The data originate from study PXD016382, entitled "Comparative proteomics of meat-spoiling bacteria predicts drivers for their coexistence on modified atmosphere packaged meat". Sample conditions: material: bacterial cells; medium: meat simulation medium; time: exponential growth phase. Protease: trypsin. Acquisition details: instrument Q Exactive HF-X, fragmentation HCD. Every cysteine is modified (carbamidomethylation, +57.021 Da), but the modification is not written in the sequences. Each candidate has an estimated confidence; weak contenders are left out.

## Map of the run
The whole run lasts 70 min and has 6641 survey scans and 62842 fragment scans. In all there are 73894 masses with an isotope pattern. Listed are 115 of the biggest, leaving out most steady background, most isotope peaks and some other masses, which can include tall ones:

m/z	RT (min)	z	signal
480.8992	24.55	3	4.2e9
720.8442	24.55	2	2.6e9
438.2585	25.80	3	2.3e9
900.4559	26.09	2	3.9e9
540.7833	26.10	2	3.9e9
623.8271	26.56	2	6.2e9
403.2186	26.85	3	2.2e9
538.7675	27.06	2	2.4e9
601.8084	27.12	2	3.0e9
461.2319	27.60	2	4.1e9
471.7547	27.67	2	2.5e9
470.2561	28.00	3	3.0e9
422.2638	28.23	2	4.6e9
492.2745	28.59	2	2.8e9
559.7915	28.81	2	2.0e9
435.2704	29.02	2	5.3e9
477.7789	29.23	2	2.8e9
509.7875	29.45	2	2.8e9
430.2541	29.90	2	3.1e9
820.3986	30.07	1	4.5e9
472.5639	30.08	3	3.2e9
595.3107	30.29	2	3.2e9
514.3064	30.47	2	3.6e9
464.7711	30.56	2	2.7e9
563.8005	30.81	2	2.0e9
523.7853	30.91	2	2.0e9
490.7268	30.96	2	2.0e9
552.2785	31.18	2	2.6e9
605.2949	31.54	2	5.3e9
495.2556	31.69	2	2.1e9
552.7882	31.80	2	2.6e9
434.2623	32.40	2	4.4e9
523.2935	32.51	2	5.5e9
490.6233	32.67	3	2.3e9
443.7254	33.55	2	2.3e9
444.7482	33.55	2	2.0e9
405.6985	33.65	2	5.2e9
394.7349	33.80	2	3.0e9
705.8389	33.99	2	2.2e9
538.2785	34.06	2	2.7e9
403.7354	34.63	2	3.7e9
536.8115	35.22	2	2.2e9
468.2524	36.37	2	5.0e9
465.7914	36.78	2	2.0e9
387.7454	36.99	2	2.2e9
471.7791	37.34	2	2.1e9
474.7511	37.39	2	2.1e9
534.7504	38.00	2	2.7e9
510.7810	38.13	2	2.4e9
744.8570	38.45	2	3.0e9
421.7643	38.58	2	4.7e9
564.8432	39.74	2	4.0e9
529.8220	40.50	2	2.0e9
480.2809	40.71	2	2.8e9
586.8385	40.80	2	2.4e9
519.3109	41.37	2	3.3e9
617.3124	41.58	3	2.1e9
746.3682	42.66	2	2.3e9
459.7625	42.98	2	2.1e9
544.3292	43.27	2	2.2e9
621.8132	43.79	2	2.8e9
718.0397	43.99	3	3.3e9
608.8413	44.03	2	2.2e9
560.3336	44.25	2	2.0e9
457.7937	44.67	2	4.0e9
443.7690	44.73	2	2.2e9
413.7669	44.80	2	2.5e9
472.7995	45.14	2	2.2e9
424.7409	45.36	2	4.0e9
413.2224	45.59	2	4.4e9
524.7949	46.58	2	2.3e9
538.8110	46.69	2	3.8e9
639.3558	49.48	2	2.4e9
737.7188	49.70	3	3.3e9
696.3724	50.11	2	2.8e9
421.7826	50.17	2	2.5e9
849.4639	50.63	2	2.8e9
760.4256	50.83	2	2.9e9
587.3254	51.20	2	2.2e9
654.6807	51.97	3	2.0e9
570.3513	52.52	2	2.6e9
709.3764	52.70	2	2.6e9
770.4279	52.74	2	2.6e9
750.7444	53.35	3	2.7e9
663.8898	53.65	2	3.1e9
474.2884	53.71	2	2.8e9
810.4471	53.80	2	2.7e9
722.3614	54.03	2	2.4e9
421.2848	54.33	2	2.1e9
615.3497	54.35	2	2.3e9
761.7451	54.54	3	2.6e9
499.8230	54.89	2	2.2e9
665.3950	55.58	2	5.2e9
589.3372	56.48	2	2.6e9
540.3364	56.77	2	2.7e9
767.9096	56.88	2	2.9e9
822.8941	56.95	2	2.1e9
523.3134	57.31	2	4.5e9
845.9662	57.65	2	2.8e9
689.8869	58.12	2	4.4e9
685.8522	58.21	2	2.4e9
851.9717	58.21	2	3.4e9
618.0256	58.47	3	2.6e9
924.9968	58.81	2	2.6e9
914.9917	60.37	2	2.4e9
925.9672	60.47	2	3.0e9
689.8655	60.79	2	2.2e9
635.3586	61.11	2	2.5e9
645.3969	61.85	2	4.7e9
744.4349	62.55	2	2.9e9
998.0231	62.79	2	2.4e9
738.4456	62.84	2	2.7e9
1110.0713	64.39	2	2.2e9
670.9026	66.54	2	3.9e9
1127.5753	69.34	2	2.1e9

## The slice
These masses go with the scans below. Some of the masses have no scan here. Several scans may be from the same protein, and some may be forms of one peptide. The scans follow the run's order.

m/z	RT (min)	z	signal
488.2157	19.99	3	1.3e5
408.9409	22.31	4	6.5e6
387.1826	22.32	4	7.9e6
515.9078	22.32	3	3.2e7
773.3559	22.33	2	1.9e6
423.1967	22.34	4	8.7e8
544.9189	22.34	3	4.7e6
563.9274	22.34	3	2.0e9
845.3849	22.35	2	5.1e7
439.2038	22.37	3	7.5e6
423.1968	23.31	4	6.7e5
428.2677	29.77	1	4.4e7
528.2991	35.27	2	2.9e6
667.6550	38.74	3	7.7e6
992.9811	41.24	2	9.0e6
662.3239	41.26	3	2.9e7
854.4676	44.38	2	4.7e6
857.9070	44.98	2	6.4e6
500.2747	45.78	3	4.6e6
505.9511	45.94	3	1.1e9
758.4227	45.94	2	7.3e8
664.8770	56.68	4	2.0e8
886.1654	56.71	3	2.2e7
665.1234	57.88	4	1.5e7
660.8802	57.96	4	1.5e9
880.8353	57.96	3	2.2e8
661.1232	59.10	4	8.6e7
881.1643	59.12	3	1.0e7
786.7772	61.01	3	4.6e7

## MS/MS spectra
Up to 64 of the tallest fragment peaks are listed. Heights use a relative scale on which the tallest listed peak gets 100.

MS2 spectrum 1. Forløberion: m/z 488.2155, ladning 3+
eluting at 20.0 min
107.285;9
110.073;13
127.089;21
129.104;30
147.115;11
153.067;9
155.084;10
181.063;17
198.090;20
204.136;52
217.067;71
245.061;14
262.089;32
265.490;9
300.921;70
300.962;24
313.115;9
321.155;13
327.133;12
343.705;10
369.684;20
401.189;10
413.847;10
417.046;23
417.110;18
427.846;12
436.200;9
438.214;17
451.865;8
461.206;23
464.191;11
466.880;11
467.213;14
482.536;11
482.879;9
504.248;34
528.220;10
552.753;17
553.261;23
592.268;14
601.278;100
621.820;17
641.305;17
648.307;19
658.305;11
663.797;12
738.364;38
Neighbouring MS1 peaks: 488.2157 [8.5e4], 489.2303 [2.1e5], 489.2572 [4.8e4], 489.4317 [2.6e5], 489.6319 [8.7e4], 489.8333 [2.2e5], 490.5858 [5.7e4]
Peptide call: M[Oxidation]NPNDHPHGGGEGK [99%]
Annotated peaks: 110.07 is imm. H; 129.10 is y1-H2O; 147.12 is y1; 198.09 is b2-CH4SO; 204.14 is y2; 245.06 is b2-NH3; 262.09 is b2; 321.16 is y7^2; 327.13 is int PND; 369.68 is y8^2; 401.19 is y12^3; 438.21 is y9^2; 464.19 is int PNDH; 466.88 is p-CH4SO^3; 467.21 is p-CH4SO^3 iso1; 482.54 is p-NH3^3; 504.25 is y6; 528.22 is b10-H2O^2; 552.75 is y11^2; 592.27 is y12-H2O^2; 601.28 is y12^2; 641.31 is y7; 658.31 is y13^2; 738.36 is y8

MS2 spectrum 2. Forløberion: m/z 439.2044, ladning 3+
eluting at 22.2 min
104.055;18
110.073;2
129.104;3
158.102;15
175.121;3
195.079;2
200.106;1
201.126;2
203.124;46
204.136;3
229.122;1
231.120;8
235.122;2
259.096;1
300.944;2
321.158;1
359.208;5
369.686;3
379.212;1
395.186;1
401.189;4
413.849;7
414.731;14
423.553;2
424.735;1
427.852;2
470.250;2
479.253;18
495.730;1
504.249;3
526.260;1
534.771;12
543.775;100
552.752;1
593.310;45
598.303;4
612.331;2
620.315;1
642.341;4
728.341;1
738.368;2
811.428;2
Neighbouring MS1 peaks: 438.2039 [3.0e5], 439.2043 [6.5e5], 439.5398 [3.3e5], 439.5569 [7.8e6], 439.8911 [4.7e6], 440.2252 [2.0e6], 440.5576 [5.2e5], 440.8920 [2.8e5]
Compared with scan 1, the neutral mass is about 147.03 Da lighter. Shared peaks include scan 1's y2, y6, y7^2, y8, y8^2, y11^2 and y12^3.
Peptide call: NPNDHPHGGGEGK [90%]
Annotated peaks: 110.07 is imm. H; 129.10 is y1-H2O; 195.08 is b2-NH3; 204.14 is y2; 321.16 is y7^2; 369.69 is y8^2; 401.19 is y12^3; 495.73 is y10^2; 504.25 is y6; 552.75 is y11^2; 738.37 is y8

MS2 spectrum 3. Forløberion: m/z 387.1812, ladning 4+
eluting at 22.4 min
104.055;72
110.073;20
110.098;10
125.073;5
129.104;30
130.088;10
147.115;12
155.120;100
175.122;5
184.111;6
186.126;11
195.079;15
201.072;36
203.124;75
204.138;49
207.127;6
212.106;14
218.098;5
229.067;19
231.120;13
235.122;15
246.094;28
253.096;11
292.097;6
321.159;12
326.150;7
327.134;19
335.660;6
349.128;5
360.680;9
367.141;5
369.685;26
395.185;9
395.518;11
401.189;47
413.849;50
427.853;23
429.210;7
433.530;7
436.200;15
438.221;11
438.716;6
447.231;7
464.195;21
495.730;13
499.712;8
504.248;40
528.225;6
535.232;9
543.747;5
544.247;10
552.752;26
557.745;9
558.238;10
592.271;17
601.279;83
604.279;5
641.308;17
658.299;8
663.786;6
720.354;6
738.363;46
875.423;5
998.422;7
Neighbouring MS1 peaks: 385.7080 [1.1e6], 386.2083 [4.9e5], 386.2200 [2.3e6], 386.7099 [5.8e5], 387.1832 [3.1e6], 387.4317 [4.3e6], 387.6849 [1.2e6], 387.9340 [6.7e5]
Compared with scan 2, this peptide measures about 230.10 Da heavier. Recurring here: that scan's y2, y6, y7^2, y8, y8^2, y10^2, y11^2 and y12^3.
Peptide call: VMNPNDHPHGGGEGK [99%]
Annotated peaks: 104.06 is imm. M; 110.07 is imm. H; 129.10 is y1-H2O; 130.09 is y1-NH3; 147.12 is y1; 184.11 is int NP-CO; 186.13 is y2-H2O; 203.12 is a2; 204.14 is y2; 207.13 is int HP-CO; 212.11 is int NP; 218.10 is int MN-CO; 231.12 is b2; 235.12 is int HP; 246.09 is int MN; 253.10 is int DH; 321.16 is y7^2; 326.15 is int NPN; 327.13 is int PND; 360.68 is y8-H2O^2; 367.14 is int NDH; 369.69 is y8^2; 401.19 is y12^3; 447.23 is y5; 464.20 is int PNDH; 495.73 is y10^2; 504.25 is y6; 535.23 is int PHGGGE; 543.75 is y11-H2O^2; 552.75 is y11^2; 592.27 is y12-H2O^2; 601.28 is y12^2; 641.31 is y7; 658.30 is y13^2; 720.35 is y8-H2O; 738.36 is y8; 875.42 is y9

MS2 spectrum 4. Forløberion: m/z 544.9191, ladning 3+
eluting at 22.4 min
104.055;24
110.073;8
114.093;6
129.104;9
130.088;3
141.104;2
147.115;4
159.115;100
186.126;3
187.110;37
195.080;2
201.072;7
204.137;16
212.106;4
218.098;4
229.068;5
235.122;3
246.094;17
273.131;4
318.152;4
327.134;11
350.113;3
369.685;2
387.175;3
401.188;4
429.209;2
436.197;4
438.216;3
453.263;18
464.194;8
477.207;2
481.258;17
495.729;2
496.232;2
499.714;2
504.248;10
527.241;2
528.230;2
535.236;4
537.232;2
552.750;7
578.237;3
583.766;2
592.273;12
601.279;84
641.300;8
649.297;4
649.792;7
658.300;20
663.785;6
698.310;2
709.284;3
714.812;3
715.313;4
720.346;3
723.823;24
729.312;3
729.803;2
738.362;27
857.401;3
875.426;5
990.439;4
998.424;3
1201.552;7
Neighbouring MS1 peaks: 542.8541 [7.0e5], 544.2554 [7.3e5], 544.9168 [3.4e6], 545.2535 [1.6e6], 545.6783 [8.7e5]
Relative to scan 3, this peptide measures about 87.04 Da heavier. The two peak together, so the shorter may have broken off the longer in the ion source. Recurring here: that scan's y6, y8, y8^2, y9, y10^2, y11^2, y12^2 and y13^2. Moved by the same mass: that scan's b2 to 318.15 (b3 here).
Peptide call: SVMNPNDHPHGGGEGK [99%]
Annotated peaks: 104.06 is imm. M; 110.07 is imm. H; 129.10 is y1-H2O; 130.09 is y1-NH3; 147.12 is y1; 159.12 is a2; 186.13 is y2-H2O; 187.11 is b2; 204.14 is y2; 212.11 is int NP; 218.10 is int MN-CO; 235.12 is int HP; 246.09 is int MN; 318.15 is b3; 327.13 is int PND; 369.69 is y8^2; 429.21 is int HPHG; 438.22 is y9^2; 464.19 is int PNDH; 495.73 is y10^2; 496.23 is y10^2 iso1; 504.25 is y6; 535.24 is int PHGGGE; 552.75 is y11^2; 592.27 is y12-H2O^2; 601.28 is y12^2; 649.30 is y13-H2O^2; 649.79 is y13-NH3^2; 658.30 is y13^2; 698.31 is int PNDHPH; 714.81 is y14-H2O^2; 715.31 is b14^2; 720.35 is y8-H2O; 723.82 is y14^2; 738.36 is y8; 875.43 is y9; 1201.55 is y12

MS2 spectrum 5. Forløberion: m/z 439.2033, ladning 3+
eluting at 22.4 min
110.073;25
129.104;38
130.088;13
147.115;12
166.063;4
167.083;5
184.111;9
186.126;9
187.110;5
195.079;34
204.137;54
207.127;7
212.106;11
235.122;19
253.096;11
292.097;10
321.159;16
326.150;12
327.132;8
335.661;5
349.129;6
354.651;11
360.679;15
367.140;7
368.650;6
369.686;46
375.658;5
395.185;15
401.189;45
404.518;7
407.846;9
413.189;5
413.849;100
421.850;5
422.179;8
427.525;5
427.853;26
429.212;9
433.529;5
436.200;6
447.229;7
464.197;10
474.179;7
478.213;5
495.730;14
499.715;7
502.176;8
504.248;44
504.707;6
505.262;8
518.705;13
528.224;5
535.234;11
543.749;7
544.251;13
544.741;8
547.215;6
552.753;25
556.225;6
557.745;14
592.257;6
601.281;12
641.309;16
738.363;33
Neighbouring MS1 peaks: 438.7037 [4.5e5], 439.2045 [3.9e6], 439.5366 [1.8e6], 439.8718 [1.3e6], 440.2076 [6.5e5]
The same precursor as scan 2 and at about the same time. Shared peaks include that scan's y2, y6, y7^2, y8, y8^2, y10^2, y11^2 and y12^3.
Peptide call: NPNDHPHGGGEGK [99%]
Annotated peaks: 110.07 is imm. H; 129.10 is y1-H2O; 130.09 is y1-NH3; 147.12 is y1; 184.11 is a2; 186.13 is y2-H2O; 187.11 is y2-NH3; 195.08 is b2-NH3; 204.14 is y2; 207.13 is int HP-CO; 212.11 is b2; 235.12 is int HP; 253.10 is int DH; 321.16 is y7^2; 326.15 is b3; 327.13 is int PND; 360.68 is y8-H2O^2; 367.14 is int NDH; 369.69 is y8^2; 401.19 is y12^3; 429.21 is y5-H2O; 433.53 is p-NH3^3; 447.23 is y5; 464.20 is int PNDH; 495.73 is y10^2; 504.25 is y6; 535.23 is int PHGGGE; 543.75 is y11-H2O^2; 552.75 is y11^2; 601.28 is y12^2; 641.31 is y7; 738.36 is y8

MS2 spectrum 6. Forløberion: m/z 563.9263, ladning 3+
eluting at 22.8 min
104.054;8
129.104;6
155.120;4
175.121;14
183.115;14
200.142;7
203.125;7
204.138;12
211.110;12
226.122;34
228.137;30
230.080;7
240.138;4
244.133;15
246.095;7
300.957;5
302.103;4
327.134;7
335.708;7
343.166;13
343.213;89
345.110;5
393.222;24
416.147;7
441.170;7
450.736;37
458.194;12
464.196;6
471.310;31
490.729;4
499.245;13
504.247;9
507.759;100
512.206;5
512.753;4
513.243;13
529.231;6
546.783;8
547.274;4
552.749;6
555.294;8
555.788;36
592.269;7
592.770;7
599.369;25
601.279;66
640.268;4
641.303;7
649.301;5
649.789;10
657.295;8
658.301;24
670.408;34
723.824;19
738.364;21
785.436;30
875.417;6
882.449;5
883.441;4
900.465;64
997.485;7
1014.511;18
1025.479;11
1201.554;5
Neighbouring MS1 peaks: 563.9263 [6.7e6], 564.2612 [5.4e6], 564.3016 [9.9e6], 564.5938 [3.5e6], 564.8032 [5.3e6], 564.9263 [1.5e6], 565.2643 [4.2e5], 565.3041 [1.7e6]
Relative to scan 4, the neutral mass is about 57.02 Da heavier. The two peak together, so the shorter may have broken off the longer in the ion source. Shared peaks include that scan's y6, y8, y9, y11^2, y12, y12^2, y13^2 and y14^2. Moved by the same mass: scan 4's b2 to 244.13 (b3 here).
Peptide call: GSVMNPNDHPHGGGEGK [99%]
Annotated peaks: 104.05 is imm. M; 129.10 is y1-H2O; 204.14 is y2; 226.12 is b3-H2O; 244.13 is b3; 327.13 is int PND; 464.20 is int PNDH; 504.25 is y6; 552.75 is y11^2; 592.27 is y12-H2O^2; 592.77 is y12-NH3^2; 601.28 is y12^2; 641.30 is y7; 649.30 is y13-H2O^2; 649.79 is y13-NH3^2; 658.30 is y13^2; 723.82 is y14^2; 738.36 is y8; 875.42 is y9; 1201.55 is y12

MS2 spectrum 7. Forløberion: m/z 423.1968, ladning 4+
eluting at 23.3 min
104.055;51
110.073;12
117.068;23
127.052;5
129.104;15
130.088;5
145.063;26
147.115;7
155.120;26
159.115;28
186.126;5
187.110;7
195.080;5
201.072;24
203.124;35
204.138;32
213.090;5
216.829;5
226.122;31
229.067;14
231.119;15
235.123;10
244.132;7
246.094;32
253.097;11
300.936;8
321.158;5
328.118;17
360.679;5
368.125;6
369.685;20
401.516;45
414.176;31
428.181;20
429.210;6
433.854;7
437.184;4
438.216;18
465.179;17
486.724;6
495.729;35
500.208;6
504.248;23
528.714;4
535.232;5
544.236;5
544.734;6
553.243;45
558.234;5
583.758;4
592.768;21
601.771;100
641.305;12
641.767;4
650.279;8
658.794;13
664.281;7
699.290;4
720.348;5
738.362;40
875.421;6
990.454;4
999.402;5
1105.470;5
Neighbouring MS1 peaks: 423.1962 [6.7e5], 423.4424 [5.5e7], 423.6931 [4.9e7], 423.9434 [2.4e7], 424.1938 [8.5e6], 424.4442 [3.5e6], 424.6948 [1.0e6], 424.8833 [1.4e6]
The same neutral mass as scan 6, in a different charge state. Recurring here: scan 6's b3, y2, y6, y7, y8 and y9.
Peptide call: GSVMNPNDHPHGGGEGK [99%]
Annotated peaks: 104.06 is imm. M; 110.07 is imm. H; 117.07 is a2; 127.05 is b2-H2O; 129.10 is y1-H2O; 130.09 is y1-NH3; 145.06 is b2; 147.12 is y1; 186.13 is y2-H2O; 187.11 is y2-NH3; 203.12 is int VM-CO; 204.14 is y2; 226.12 is b3-H2O; 231.12 is int VM; 235.12 is int HP; 244.13 is b3; 246.09 is int MN; 253.10 is int DH; 321.16 is y7^2; 360.68 is y8-H2O^2; 369.69 is y8^2; 429.21 is y5-H2O; 438.22 is y9^2; 486.72 is y10-H2O^2; 495.73 is y10^2; 504.25 is y6; 535.23 is int PHGGGE; 544.24 is y11-NH3^2; 544.73 is y11-NH3^2 iso1; 592.77 is y12-NH3^2; 641.31 is y7; 720.35 is y8-H2O; 738.36 is y8; 875.42 is y9; 990.45 is y10

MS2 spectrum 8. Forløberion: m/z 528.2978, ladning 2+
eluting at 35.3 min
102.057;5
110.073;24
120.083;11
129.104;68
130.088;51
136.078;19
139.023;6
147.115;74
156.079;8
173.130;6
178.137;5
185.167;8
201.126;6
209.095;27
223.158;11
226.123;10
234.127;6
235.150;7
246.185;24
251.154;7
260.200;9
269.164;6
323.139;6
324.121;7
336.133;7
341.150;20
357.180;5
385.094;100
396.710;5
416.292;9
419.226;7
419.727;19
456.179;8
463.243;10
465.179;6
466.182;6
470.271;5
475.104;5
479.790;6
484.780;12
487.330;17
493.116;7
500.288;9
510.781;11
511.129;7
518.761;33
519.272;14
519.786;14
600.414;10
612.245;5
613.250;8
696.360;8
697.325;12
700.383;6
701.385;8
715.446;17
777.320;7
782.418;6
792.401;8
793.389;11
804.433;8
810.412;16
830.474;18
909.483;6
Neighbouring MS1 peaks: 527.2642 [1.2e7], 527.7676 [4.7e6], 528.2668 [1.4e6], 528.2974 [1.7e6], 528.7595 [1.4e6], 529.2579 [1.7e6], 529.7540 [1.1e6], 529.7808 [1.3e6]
Peptide call: N[Ammonia-loss]KDDIAGIVK [90%]
Annotated peaks: 129.10 is y1-H2O; 130.09 is y1-NH3; 147.12 is y1; 209.10 is b2-NH3; 226.12 is b2; 246.19 is y2; 323.14 is b3-H2O; 324.12 is b3-NH3; 341.15 is b3; 357.18 is int DIAG; 416.29 is y4; 456.18 is b4; 479.79 is y9^2; 487.33 is y5; 519.79 is p-NH3^2; 600.41 is y6; 697.33 is b7; 715.45 is y7; 782.42 is a8; 792.40 is b8-H2O; 793.39 is b8-NH3; 810.41 is b8; 830.47 is y8; 909.48 is b9

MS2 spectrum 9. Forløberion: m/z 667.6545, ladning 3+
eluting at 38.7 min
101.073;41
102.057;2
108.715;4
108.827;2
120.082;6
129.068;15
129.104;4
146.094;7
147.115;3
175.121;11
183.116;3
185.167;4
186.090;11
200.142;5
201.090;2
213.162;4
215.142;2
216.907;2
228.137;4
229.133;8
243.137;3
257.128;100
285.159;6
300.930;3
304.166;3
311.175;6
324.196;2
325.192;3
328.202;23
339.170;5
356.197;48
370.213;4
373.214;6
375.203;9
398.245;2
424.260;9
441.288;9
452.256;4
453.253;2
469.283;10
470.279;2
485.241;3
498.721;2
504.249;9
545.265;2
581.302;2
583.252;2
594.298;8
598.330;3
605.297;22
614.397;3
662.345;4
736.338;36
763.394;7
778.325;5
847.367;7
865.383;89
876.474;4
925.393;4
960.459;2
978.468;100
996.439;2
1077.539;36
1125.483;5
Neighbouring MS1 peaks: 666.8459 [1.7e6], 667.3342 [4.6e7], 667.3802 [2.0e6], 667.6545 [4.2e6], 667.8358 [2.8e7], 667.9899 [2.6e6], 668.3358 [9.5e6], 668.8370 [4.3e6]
Peptide call: RNM[Oxidation]TGSDFAEITSTTPEK [90%]
Annotated peaks: 102.06 is imm. E; 120.08 is imm. F; 129.10 is y1-H2O; 147.12 is y1; 201.09 is b3-NH3^2; 373.21 is y3; 498.72 is b9^2; 662.35 is y6; 763.39 is y7; 778.33 is b7; 876.47 is y8; 925.39 is b8; 996.44 is b9; 1125.48 is b10
Further peaks fit a co-eluting peptide: AGQVIEMTEAER/2 at m/z 667.34, with 129.07 is b2; 175.12 is y1; 257.13 is b3; 304.17 is y2; 356.20 is b4; 375.20 is y3; 469.28 is b5; 504.25 is y4; 598.33 is b6; 605.30 is y5; 736.34 is y6; 865.38 is y7; 978.47 is y8; 1077.54 is y9

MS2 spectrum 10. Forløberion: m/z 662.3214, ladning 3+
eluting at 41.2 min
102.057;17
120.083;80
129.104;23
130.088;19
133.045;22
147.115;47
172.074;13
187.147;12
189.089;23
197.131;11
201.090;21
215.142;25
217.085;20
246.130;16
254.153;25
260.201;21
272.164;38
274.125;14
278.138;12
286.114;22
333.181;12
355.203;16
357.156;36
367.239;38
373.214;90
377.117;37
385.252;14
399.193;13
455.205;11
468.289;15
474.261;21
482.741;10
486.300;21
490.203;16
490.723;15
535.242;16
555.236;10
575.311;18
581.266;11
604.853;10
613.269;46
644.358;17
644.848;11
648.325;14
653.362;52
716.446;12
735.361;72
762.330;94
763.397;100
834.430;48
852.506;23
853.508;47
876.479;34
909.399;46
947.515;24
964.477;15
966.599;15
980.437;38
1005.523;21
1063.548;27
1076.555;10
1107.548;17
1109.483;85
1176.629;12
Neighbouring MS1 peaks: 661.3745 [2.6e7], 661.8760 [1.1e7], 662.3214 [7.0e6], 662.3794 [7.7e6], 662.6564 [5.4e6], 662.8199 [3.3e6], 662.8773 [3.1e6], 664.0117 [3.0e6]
Against scan 9, the neutral mass is about 16.00 Da lighter. Shared peaks include that scan's y1, y3, y7 and y8. Moved by the same mass, divided by the ion's charge: scan 9's b7 to 762.33, b8 to 909.40, b9 to 980.44, b9^2 to 490.72, b10 to 1109.48.
Peptide call: RNMTGSDFAEITSTTPEK [99%]
Annotated peaks: 102.06 is imm. E; 120.08 is imm. F; 129.10 is y1-H2O; 130.09 is y1-NH3; 147.12 is y1; 187.15 is int IT-CO; 189.09 is int TS; 197.13 is int IT-H2O; 201.09 is int AE; 215.14 is int IT; 355.20 is y3-H2O; 373.21 is y3; 455.21 is b8^2; 474.26 is y4; 490.72 is b9^2; 575.31 is y5; 762.33 is b7; 763.40 is y7; 876.48 is y8; 909.40 is b8; 980.44 is b9; 1005.52 is y9; 1076.56 is y10; 1109.48 is b10

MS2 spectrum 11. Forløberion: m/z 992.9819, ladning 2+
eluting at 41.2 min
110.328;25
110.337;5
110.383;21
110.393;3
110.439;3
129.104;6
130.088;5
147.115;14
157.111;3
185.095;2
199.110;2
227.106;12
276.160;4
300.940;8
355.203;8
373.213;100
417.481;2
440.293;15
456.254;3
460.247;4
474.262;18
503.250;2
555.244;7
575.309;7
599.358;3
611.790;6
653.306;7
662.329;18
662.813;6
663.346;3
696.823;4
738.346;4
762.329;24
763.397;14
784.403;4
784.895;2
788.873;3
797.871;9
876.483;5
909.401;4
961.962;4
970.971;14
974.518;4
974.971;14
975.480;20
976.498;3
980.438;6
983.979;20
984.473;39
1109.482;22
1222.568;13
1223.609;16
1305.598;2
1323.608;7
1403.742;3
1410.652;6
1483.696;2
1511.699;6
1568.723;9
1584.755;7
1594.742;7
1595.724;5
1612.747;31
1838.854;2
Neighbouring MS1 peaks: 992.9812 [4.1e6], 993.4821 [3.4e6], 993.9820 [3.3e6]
Same neutral mass as scan 10, in a different charge state and at about the same time. Recurring here: that scan's b9, b10, y1, y3, y4, y5, y7 and y8.
Peptide call: RNMTGSDFAEITSTTPEK [99%]
Annotated peaks: 129.10 is y1-H2O; 130.09 is y1-NH3; 147.12 is y1; 199.11 is int TP; 227.11 is int PE; 276.16 is y2; 355.20 is y3-H2O; 373.21 is y3; 456.25 is y4-H2O; 474.26 is y4; 503.25 is b4; 555.24 is b10^2; 575.31 is y5; 611.79 is b11^2; 653.31 is b12-H2O^2; 696.82 is b13-H2O^2; 762.33 is b7; 763.40 is y7; 797.87 is b15-H2O^2; 876.48 is y8; 909.40 is b8; 980.44 is b9; 983.98 is p-H2O^2; 984.47 is p-NH3^2; 1109.48 is b10; 1222.57 is b11; 1305.60 is b12-H2O; 1323.61 is b12; 1410.65 is b13; 1483.70 is a14; 1511.70 is b14; 1584.76 is a15; 1594.74 is b15-H2O; 1595.72 is b15-NH3; 1612.75 is b15; 1838.85 is b17

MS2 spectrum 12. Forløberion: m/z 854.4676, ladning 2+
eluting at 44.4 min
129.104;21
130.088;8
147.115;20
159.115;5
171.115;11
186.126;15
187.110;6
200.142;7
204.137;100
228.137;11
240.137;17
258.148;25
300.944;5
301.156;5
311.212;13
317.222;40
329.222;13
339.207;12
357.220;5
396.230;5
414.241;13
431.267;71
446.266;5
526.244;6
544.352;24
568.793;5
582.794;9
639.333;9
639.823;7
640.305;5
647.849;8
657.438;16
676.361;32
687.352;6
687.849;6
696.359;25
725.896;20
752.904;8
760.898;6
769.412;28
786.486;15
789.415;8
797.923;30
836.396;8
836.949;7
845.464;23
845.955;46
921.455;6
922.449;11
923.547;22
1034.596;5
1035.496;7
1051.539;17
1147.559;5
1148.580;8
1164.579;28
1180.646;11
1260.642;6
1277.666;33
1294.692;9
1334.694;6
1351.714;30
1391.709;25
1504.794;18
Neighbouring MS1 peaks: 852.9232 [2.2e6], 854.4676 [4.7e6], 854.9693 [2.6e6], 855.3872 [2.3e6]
Peptide call: IGSVGNEQHELINIGK [99%]
Annotated peaks: 129.10 is y1-H2O; 130.09 is y1-NH3; 147.12 is y1; 171.12 is b2; 186.13 is y2-H2O; 187.11 is y2-NH3; 200.14 is int IN-CO; 204.14 is y2; 228.14 is int IN; 240.14 is b3-H2O; 258.15 is b3; 301.16 is int GSVG; 317.22 is y3; 329.22 is a4; 339.21 is b4-H2O; 357.22 is b4; 396.23 is b5-H2O; 414.24 is b5; 431.27 is y4; 544.35 is y5; 582.79 is b11^2; 639.33 is b12^2; 640.31 is b7-NH3; 647.85 is y11^2; 657.44 is y6; 676.36 is y12^2; 687.35 is b13-H2O^2; 687.85 is b13-NH3^2; 696.36 is b13^2; 725.90 is y13^2; 752.90 is b14^2; 760.90 is y14-NH3^2; 769.41 is y14^2; 786.49 is y7; 789.42 is y15-NH3^2; 797.92 is y15^2; 845.46 is p-H2O^2; 845.96 is p-NH3^2; 922.45 is b9; 923.55 is y8; 1147.56 is b11-NH3; 1164.58 is b11; 1180.65 is y10; 1260.64 is b12-NH3; 1277.67 is b12; 1294.69 is y11; 1334.69 is y12-NH3; 1351.71 is y12; 1391.71 is b13; 1504.79 is b14

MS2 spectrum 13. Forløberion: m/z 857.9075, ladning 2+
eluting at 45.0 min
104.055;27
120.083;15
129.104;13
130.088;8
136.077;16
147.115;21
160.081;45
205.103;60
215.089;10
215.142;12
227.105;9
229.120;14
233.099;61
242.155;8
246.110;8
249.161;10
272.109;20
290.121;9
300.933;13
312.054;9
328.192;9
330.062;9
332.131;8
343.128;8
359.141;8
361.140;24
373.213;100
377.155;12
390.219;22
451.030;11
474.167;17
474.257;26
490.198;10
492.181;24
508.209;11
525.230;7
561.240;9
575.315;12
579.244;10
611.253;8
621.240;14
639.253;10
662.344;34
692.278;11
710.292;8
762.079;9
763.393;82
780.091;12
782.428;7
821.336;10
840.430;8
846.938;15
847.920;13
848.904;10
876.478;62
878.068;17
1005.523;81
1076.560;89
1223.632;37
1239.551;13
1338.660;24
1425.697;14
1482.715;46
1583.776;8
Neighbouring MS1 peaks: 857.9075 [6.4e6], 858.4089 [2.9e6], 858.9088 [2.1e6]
Against scan 10, this peptide measures about 270.14 Da lighter. The peaks in common include that scan's y1, y3, y4, y5, y7, y8, y9 and y10. Shifted by that mass: that scan's b7 to 492.18 (b5 here), b8 to 639.25 (b6 here), b9 to 710.29 (b7 here).
Peptide call: MTGSDFAEITSTTPEK [99%]
Annotated peaks: 104.06 is imm. M; 120.08 is imm. F; 129.10 is y1-H2O; 130.09 is y1-NH3; 147.12 is y1; 205.10 is a2; 215.09 is b2-H2O; 215.14 is int IT; 227.11 is int PE; 233.10 is b2; 246.11 is int TGS; 272.11 is b3-H2O; 290.12 is b3; 359.14 is b4-H2O; 361.14 is int TGSD; 373.21 is y3; 377.16 is b4; 474.17 is b5-H2O; 474.26 is y4; 492.18 is b5; 575.32 is y5; 621.24 is b6-H2O; 639.25 is b6; 662.34 is y6; 692.28 is b7-H2O; 710.29 is b7; 763.39 is y7; 848.90 is p-H2O^2; 876.48 is y8; 1005.52 is y9; 1076.56 is y10; 1223.63 is y11; 1338.66 is y12; 1425.70 is y13; 1482.72 is y14; 1583.78 is y15

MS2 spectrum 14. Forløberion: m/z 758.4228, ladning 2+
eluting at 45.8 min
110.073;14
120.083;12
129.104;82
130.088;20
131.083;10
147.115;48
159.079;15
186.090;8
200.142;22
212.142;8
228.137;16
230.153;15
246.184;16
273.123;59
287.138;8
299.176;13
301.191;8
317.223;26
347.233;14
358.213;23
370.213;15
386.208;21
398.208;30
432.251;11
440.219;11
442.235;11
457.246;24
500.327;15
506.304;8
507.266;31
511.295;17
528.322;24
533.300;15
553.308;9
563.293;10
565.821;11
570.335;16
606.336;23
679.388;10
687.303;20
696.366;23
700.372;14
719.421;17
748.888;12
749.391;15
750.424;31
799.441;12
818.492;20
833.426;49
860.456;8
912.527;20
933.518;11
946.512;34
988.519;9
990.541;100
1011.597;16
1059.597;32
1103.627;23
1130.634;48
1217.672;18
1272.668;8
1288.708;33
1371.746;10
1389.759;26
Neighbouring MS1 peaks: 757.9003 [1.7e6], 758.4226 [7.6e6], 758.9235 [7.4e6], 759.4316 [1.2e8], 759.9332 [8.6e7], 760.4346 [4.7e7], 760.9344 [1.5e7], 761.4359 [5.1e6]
Peptide call: SANIALIHYTDGIK [99%]
Annotated peaks: 110.07 is imm. H; 129.10 is y1-H2O; 130.09 is y1-NH3; 131.08 is a2; 147.12 is y1; 159.08 is b2; 273.12 is b3; 299.18 is int ANI; 317.22 is y3; 358.21 is a4; 370.21 is int ANIA; 386.21 is b4; 432.25 is y4; 440.22 is b5-NH3; 457.25 is b5; 533.30 is y5; 553.31 is b6-NH3; 565.82 is y10^2; 570.34 is b6; 679.39 is y12^2; 696.37 is y6; 833.43 is y7; 946.51 is y8; 1059.60 is y9; 1130.63 is y10

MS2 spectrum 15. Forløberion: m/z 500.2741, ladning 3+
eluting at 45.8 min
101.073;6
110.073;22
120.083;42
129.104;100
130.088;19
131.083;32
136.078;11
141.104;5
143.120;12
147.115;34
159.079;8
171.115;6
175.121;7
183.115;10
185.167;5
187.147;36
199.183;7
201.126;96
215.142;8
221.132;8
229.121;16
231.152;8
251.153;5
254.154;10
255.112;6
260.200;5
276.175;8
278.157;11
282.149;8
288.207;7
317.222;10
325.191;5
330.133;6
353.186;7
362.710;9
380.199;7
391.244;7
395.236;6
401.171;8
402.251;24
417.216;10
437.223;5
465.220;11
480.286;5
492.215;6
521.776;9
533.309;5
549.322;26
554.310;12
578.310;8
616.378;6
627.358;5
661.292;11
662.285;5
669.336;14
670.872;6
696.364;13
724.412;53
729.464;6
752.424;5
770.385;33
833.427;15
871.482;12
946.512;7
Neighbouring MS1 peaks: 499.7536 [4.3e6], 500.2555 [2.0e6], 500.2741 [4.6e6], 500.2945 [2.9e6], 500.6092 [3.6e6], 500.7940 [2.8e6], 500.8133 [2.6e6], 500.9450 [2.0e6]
Compared with scan 14, this peptide measures about 17.03 Da lighter. Recurring here: scan 14's b2, y1, y3, y6, y7 and y8. Shifted by that mass, divided by the ion's charge: that scan's y12^2 to 670.87.
Peptide call: SAN[Ammonia-loss]IALIHYTDGIK [60%]; else none of these [40%]
Annotated peaks: 110.07 is imm. H; 129.10 is y1-H2O; 130.09 is y1-NH3; 131.08 is a2; 136.08 is imm. Y; 147.12 is y1; 159.08 is b2; 260.20 is y2; 282.15 is int AN[Ammonia-loss]I; 317.22 is y3; 353.19 is int AN[Ammonia-loss]IA; 395.24 is int N[Ammonia-loss]IAL; 417.22 is y7^2; 670.87 is y12^2; 696.36 is y6; 833.43 is y7; 946.51 is y8

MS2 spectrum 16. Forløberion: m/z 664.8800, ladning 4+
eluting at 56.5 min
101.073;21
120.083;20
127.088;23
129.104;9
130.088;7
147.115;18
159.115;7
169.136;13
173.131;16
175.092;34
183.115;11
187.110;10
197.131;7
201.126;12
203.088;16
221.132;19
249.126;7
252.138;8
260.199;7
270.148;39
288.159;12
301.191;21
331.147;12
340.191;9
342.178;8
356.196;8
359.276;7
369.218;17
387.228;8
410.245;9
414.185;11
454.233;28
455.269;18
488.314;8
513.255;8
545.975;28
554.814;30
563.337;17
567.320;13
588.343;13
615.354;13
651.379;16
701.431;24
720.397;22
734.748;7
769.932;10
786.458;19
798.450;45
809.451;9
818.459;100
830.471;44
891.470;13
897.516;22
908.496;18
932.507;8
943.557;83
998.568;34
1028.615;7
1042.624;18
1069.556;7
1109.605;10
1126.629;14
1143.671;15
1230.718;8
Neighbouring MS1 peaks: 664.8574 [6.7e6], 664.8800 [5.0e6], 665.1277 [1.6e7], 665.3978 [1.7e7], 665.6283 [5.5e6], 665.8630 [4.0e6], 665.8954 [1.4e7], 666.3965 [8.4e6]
Peptide call: VGNALPLENIPVGTVIHNIEM[Oxidation]KPGK [90%]
Annotated peaks: 129.10 is a2; 130.09 is y1-NH3; 147.12 is y1; 187.11 is y2-NH3; 301.19 is y3; 340.19 is int PLE; 342.18 is b4; 356.20 is int GNAL; 454.23 is int PLEN; 455.27 is b5; 545.98 is y15^3; 567.32 is int PLENI; 720.40 is y13^2; 734.75 is y20^3; 769.93 is y14^2; 809.45 is y15-H2O^2; 818.46 is y7; 891.47 is b9-NH3; 908.50 is b9; 932.51 is y8; 1069.56 is y9
Further peaks fit a co-eluting peptide: VSTVLELNDLVK/2 at m/z 665.39, with 288.16 is b3; 387.23 is b4; 588.34 is y5; 701.43 is y6; 830.47 is y7; 943.56 is y8; 1042.62 is y9; 1143.67 is y10; 1230.72 is y11

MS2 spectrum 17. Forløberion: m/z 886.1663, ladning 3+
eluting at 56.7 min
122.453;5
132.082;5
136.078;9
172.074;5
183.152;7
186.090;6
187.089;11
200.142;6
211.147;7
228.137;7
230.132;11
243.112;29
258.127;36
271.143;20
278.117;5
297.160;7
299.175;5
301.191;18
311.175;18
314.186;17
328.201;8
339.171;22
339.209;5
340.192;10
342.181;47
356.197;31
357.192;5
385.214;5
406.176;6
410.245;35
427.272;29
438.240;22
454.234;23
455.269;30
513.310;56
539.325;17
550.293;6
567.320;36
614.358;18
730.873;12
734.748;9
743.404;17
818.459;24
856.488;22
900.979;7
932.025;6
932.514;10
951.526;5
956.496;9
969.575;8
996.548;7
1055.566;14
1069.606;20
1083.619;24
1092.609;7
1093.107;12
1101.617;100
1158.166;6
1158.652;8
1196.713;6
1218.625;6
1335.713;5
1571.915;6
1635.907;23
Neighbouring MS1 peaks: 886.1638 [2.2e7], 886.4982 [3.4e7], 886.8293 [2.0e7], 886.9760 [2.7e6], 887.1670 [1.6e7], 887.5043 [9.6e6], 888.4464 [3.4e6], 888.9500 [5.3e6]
The same neutral mass as scan 16, in a different charge state and at about the same time. Shared peaks include scan 16's b4, b5, y3 and y7.
Peptide call: VGNALPLENIPVGTVIHNIEM[Oxidation]KPGK [90%]
Annotated peaks: 243.11 is int GNA; 271.14 is b3; 299.18 is int NAL; 301.19 is y3; 314.19 is a4; 340.19 is int PLE; 342.18 is b4; 356.20 is int GNAL; 427.27 is a5; 438.24 is b5-NH3; 454.23 is int PLEN; 455.27 is b5; 567.32 is int PLENI; 818.46 is y7; 932.03 is y17^2; 996.55 is y18^2; 1092.61 is y20-H2O^2; 1093.11 is y20-NH3^2; 1101.62 is y20^2; 1158.17 is y21^2; 1571.92 is y15-CH4SO; 1635.91 is y15

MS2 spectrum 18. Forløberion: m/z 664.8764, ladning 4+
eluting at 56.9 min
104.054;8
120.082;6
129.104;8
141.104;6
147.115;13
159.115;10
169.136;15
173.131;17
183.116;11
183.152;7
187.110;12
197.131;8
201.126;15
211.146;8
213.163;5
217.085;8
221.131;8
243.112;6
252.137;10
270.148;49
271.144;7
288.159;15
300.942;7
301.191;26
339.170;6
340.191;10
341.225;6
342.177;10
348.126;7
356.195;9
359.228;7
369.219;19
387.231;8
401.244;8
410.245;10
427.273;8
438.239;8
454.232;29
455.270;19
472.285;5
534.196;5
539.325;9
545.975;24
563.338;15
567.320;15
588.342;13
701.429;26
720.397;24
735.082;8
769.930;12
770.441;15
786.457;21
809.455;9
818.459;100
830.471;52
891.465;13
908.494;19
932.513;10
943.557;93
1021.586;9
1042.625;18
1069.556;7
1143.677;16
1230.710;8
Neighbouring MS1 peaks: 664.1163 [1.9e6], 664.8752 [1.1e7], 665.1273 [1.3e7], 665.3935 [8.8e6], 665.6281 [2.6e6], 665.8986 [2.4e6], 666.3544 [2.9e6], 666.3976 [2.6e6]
The same neutral mass as scan 17, in a different charge state and at about the same time. Recurring here: that scan's b3, b4, b5, y3 and y7.
Peptide call: VGNALPLENIPVGTVIHNIEM[Oxidation]KPGK [90%]
Annotated peaks: 104.05 is imm. M; 129.10 is a2; 147.12 is y1; 187.11 is y2-NH3; 243.11 is int GNA; 271.14 is b3; 301.19 is y3; 340.19 is int PLE; 342.18 is b4; 356.20 is int GNAL; 427.27 is a5; 438.24 is b5-NH3; 454.23 is int PLEN; 455.27 is b5; 545.98 is y15^3; 567.32 is int PLENI; 720.40 is y13^2; 769.93 is y14^2; 809.46 is y15-H2O^2; 818.46 is y7; 891.47 is b9-NH3; 908.49 is b9; 932.51 is y8; 1021.59 is b10; 1069.56 is y9
Further peaks fit a co-eluting peptide: VSTVLELNDLVK/2 at m/z 665.39, with 288.16 is b3; 387.23 is b4; 588.34 is y5; 701.43 is y6; 830.47 is y7; 943.56 is y8; 1042.63 is y9; 1143.68 is y10; 1230.71 is y11

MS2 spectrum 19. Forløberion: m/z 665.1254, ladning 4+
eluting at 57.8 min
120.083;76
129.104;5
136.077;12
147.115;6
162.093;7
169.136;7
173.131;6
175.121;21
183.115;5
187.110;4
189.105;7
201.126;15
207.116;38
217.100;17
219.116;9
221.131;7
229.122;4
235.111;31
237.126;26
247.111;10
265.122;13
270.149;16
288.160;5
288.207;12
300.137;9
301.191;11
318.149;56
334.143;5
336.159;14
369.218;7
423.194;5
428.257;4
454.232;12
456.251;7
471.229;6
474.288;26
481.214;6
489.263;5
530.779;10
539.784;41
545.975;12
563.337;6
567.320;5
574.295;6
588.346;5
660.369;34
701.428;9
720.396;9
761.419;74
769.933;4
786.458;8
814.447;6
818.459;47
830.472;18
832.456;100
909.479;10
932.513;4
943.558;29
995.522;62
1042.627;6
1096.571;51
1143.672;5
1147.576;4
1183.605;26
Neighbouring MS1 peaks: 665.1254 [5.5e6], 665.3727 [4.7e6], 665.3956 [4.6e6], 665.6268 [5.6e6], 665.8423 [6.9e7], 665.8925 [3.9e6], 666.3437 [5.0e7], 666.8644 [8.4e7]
Against scan 16, this peptide measures about 0.98 Da heavier. Shared peaks include scan 16's y1, y3, y7, y13^2, y14^2 and y15^3. Moved by the same mass: that scan's b5 to 456.25, b9 to 909.48.
Peptide call: VGN[Deamidated]ALPLENIPVGTVIHNIEM[Oxidation]KPGK [60%]; else VGNALPLEN[Deamidated]IPVGTVIHNIEM[Oxidation]KPGK [5%]; else none of these [35%]
The peaks do not settle the modification site.
Annotated peaks, taking the likeliest candidate: 129.10 is a2; 147.12 is y1; 187.11 is y2-NH3; 301.19 is y3; 428.26 is a5; 456.25 is b5; 545.98 is y15^3; 720.40 is y13^2; 761.42 is y14-NH3^2; 769.93 is y14^2; 818.46 is y7; 909.48 is b9

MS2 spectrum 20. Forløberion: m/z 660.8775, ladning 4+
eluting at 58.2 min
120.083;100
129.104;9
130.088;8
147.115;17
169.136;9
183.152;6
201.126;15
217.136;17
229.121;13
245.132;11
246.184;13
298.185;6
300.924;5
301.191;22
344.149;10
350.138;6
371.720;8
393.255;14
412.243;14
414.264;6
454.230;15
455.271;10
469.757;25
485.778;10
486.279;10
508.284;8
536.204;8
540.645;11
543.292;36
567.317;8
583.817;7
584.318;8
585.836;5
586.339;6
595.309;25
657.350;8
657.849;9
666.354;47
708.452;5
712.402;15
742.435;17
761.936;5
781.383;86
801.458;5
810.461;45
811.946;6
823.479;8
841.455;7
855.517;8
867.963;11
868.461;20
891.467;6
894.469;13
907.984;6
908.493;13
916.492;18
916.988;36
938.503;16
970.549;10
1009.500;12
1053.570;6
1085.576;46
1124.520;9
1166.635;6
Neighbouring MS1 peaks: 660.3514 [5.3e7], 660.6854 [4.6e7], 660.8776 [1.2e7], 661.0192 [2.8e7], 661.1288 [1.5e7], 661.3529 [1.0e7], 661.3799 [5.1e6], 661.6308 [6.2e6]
Relative to scan 18, this peptide measures about 16.00 Da lighter. Shared peaks include scan 18's b5, b9, y1 and y3. Shifted by that mass, divided by the ion's charge: scan 18's y9 to 1053.57, y13^2 to 712.40, y14^2 to 761.94, y15^3 to 540.65.
Peptide call: VGNALPLENIPVGTVIHNIEMKPGK [90%]
Annotated peaks: 129.10 is a2; 130.09 is y1-NH3; 147.12 is y1; 301.19 is y3; 455.27 is b5; 508.28 is y14^3; 540.65 is y15^3; 543.29 is y5-NH3; 567.32 is int PLENI; 712.40 is y13^2; 761.94 is y14^2; 801.46 is y15-H2O^2; 810.46 is y15^2; 891.47 is b9-NH3; 908.49 is b9; 916.49 is y8; 1053.57 is y9; 1166.64 is y10

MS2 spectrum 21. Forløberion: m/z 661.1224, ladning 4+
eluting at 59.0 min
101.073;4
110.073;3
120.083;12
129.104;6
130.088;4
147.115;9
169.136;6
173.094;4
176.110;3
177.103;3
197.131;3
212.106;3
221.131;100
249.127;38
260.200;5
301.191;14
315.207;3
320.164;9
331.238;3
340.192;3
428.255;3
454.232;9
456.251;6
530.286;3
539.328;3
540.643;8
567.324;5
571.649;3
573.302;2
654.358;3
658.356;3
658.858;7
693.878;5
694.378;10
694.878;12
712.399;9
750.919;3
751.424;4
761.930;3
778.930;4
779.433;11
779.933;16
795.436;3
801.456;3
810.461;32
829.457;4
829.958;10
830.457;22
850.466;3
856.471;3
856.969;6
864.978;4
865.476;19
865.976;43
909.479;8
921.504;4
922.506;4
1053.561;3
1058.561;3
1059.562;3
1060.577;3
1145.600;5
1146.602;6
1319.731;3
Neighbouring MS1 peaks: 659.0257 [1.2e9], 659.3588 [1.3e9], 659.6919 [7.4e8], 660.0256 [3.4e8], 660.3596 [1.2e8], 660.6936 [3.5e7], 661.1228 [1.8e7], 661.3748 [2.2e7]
Relative to scan 20, the neutral mass is about 0.98 Da heavier. Recurring here: scan 20's y1, y3, y9, y13^2, y14^2, y15^2 and y15^3. Moved by the same mass: scan 20's b5 to 456.25, b9 to 909.48.
Peptide call: VGN[Deamidated]ALPLENIPVGTVIHNIEMKPGK [85%]; else none of these [15%]
Annotated peaks: 110.07 is imm. H; 129.10 is a2; 130.09 is y1-NH3; 147.12 is y1; 301.19 is y3; 428.26 is a5; 456.25 is b5; 540.64 is y15^3; 712.40 is y13^2; 761.93 is y14^2; 795.44 is b8; 801.46 is y15-H2O^2; 810.46 is y15^2; 909.48 is b9; 1053.56 is y9

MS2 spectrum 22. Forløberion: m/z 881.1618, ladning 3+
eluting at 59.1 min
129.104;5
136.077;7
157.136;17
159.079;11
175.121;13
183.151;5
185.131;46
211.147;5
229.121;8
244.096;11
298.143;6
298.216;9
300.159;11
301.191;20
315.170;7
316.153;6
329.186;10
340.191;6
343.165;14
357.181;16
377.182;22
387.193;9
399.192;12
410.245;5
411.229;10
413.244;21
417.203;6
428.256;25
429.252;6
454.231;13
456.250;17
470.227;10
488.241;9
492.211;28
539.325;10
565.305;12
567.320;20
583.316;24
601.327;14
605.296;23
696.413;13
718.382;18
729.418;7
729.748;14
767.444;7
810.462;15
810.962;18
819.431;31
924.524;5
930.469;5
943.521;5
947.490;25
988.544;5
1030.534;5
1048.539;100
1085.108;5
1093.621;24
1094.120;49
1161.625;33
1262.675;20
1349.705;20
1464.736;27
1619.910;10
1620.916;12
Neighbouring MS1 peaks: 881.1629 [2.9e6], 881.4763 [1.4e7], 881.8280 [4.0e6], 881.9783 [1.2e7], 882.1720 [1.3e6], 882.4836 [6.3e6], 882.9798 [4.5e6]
The same neutral mass as scan 21, in a different charge state and at about the same time. Shared peaks include that scan's b5, y3 and y15^2.
Peptide call: VGN[Deamidated]ALPLENIPVGTVIHNIEMKPGK [55%]; else none of these [45%]
Annotated peaks: 129.10 is a2; 301.19 is y3; 315.17 is a4; 343.17 is b4; 428.26 is a5; 456.25 is b5; 810.46 is y15^2; 810.96 is y15^2 iso1; 988.54 is y18^2; 1085.11 is y20-NH3^2; 1093.62 is y20^2; 1094.12 is y20^2 iso1; 1619.91 is y15; 1620.92 is y15 iso1

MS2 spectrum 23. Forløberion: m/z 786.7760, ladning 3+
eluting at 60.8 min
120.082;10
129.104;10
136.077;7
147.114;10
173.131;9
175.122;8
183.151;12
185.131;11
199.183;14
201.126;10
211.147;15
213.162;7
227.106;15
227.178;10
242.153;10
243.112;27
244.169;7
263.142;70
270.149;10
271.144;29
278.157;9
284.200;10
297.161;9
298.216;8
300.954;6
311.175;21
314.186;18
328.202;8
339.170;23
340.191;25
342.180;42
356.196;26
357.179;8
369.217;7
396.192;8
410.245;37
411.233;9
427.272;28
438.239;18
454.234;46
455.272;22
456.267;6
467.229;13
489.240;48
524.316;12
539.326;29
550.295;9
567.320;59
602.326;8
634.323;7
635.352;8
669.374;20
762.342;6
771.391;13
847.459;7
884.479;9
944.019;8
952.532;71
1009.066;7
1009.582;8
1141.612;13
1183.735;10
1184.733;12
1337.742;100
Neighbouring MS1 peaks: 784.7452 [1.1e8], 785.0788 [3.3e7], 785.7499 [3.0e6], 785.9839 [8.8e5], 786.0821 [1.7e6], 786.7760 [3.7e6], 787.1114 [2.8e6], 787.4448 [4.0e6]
Relative to scan 20, the neutral mass is about 282.17 Da lighter. The peaks in common include that scan's b5 and y1. Moved by the same mass, divided by the ion's charge: that scan's y8 to 634.32 (y5 here), y9 to 771.39 (y6 here), y10 to 884.48 (y7 here), y15^2 to 669.37 (y12^2 here).
Peptide call: VGNALPLENIPVGTVIHNIEMK [99%]
Annotated peaks: 129.10 is a2; 147.11 is y1; 243.11 is int GNA; 271.14 is b3; 278.16 is y2; 314.19 is a4; 339.17 is int LEN-H2O; 340.19 is int PLE; 342.18 is b4; 356.20 is int GNAL; 357.18 is int LEN; 427.27 is a5; 438.24 is b5-NH3; 454.23 is int PLEN; 455.27 is b5; 567.32 is int PLENI; 634.32 is y5; 669.37 is y12^2; 771.39 is y6; 847.46 is y15^2; 884.48 is y7; 944.02 is y17-NH3^2; 952.53 is y17^2; 1009.07 is y18^2; 1141.61 is y10; 1337.74 is y12

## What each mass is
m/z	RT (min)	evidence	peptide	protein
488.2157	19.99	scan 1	M[Oxidation]NPNDHPHGGGEGK	rplB
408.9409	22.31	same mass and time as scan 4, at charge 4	SVMNPNDHPHGGGEGK	rplB
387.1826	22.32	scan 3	VMNPNDHPHGGGEGK	rplB
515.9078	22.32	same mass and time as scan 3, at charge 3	VMNPNDHPHGGGEGK	rplB
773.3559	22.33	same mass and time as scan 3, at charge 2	VMNPNDHPHGGGEGK	rplB
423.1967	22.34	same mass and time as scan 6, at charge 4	GSVMNPNDHPHGGGEGK	rplB
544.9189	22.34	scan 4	SVMNPNDHPHGGGEGK	rplB
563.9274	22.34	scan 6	GSVMNPNDHPHGGGEGK	rplB
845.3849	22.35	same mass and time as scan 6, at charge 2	GSVMNPNDHPHGGGEGK	rplB
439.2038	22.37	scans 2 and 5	NPNDHPHGGGEGK	rplB
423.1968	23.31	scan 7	GSVMNPNDHPHGGGEGK	rplB
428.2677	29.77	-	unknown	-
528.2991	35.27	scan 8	N[Ammonia-loss]KDDIAGIVK	rplB
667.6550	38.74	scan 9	RNM[Oxidation]TGSDFAEITSTTPEK	rplB
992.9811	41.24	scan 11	RNMTGSDFAEITSTTPEK	rplB
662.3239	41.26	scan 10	RNMTGSDFAEITSTTPEK	rplB
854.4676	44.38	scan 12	IGSVGNEQHELINIGK	rplB
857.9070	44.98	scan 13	MTGSDFAEITSTTPEK	rplB
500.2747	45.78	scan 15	SAN[Ammonia-loss]IALIHYTDGIK (uncertain)	rplB, if the peptide is right
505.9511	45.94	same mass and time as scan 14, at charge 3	SANIALIHYTDGIK	rplB
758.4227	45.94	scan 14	SANIALIHYTDGIK	rplB
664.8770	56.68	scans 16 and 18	VGNALPLENIPVGTVIHNIEM[Oxidation]KPGK	rplB
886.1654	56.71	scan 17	VGNALPLENIPVGTVIHNIEM[Oxidation]KPGK	rplB
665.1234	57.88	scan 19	VGN[Deamidated]ALPLENIPVGTVIHNIEM[Oxidation]KPGK (uncertain)	rplB, if the peptide is right
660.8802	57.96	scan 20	VGNALPLENIPVGTVIHNIEMKPGK	rplB
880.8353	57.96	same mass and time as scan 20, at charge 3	VGNALPLENIPVGTVIHNIEMKPGK	rplB
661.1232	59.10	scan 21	VGN[Deamidated]ALPLENIPVGTVIHNIEMKPGK	rplB
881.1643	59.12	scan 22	VGN[Deamidated]ALPLENIPVGTVIHNIEMKPGK (uncertain)	rplB, if the peptide is right
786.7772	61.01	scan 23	VGNALPLENIPVGTVIHNIEMK	rplB

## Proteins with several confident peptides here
- Scans 1, 2, 3, 4, 5, 6, 7, 8, 9, 10, 11, 12, 13, 14, 16, 17, 18, 20, 21 and 23: 12 peptides of Large ribosomal subunit protein uL2 (rplB, A0AAW9JSH4). These scans cover residues 14-31, 70-79, 88-101, 126-150, 192-207 and 222-238 of its 277 residues. Scans 15, 19 and 22 may belong here too.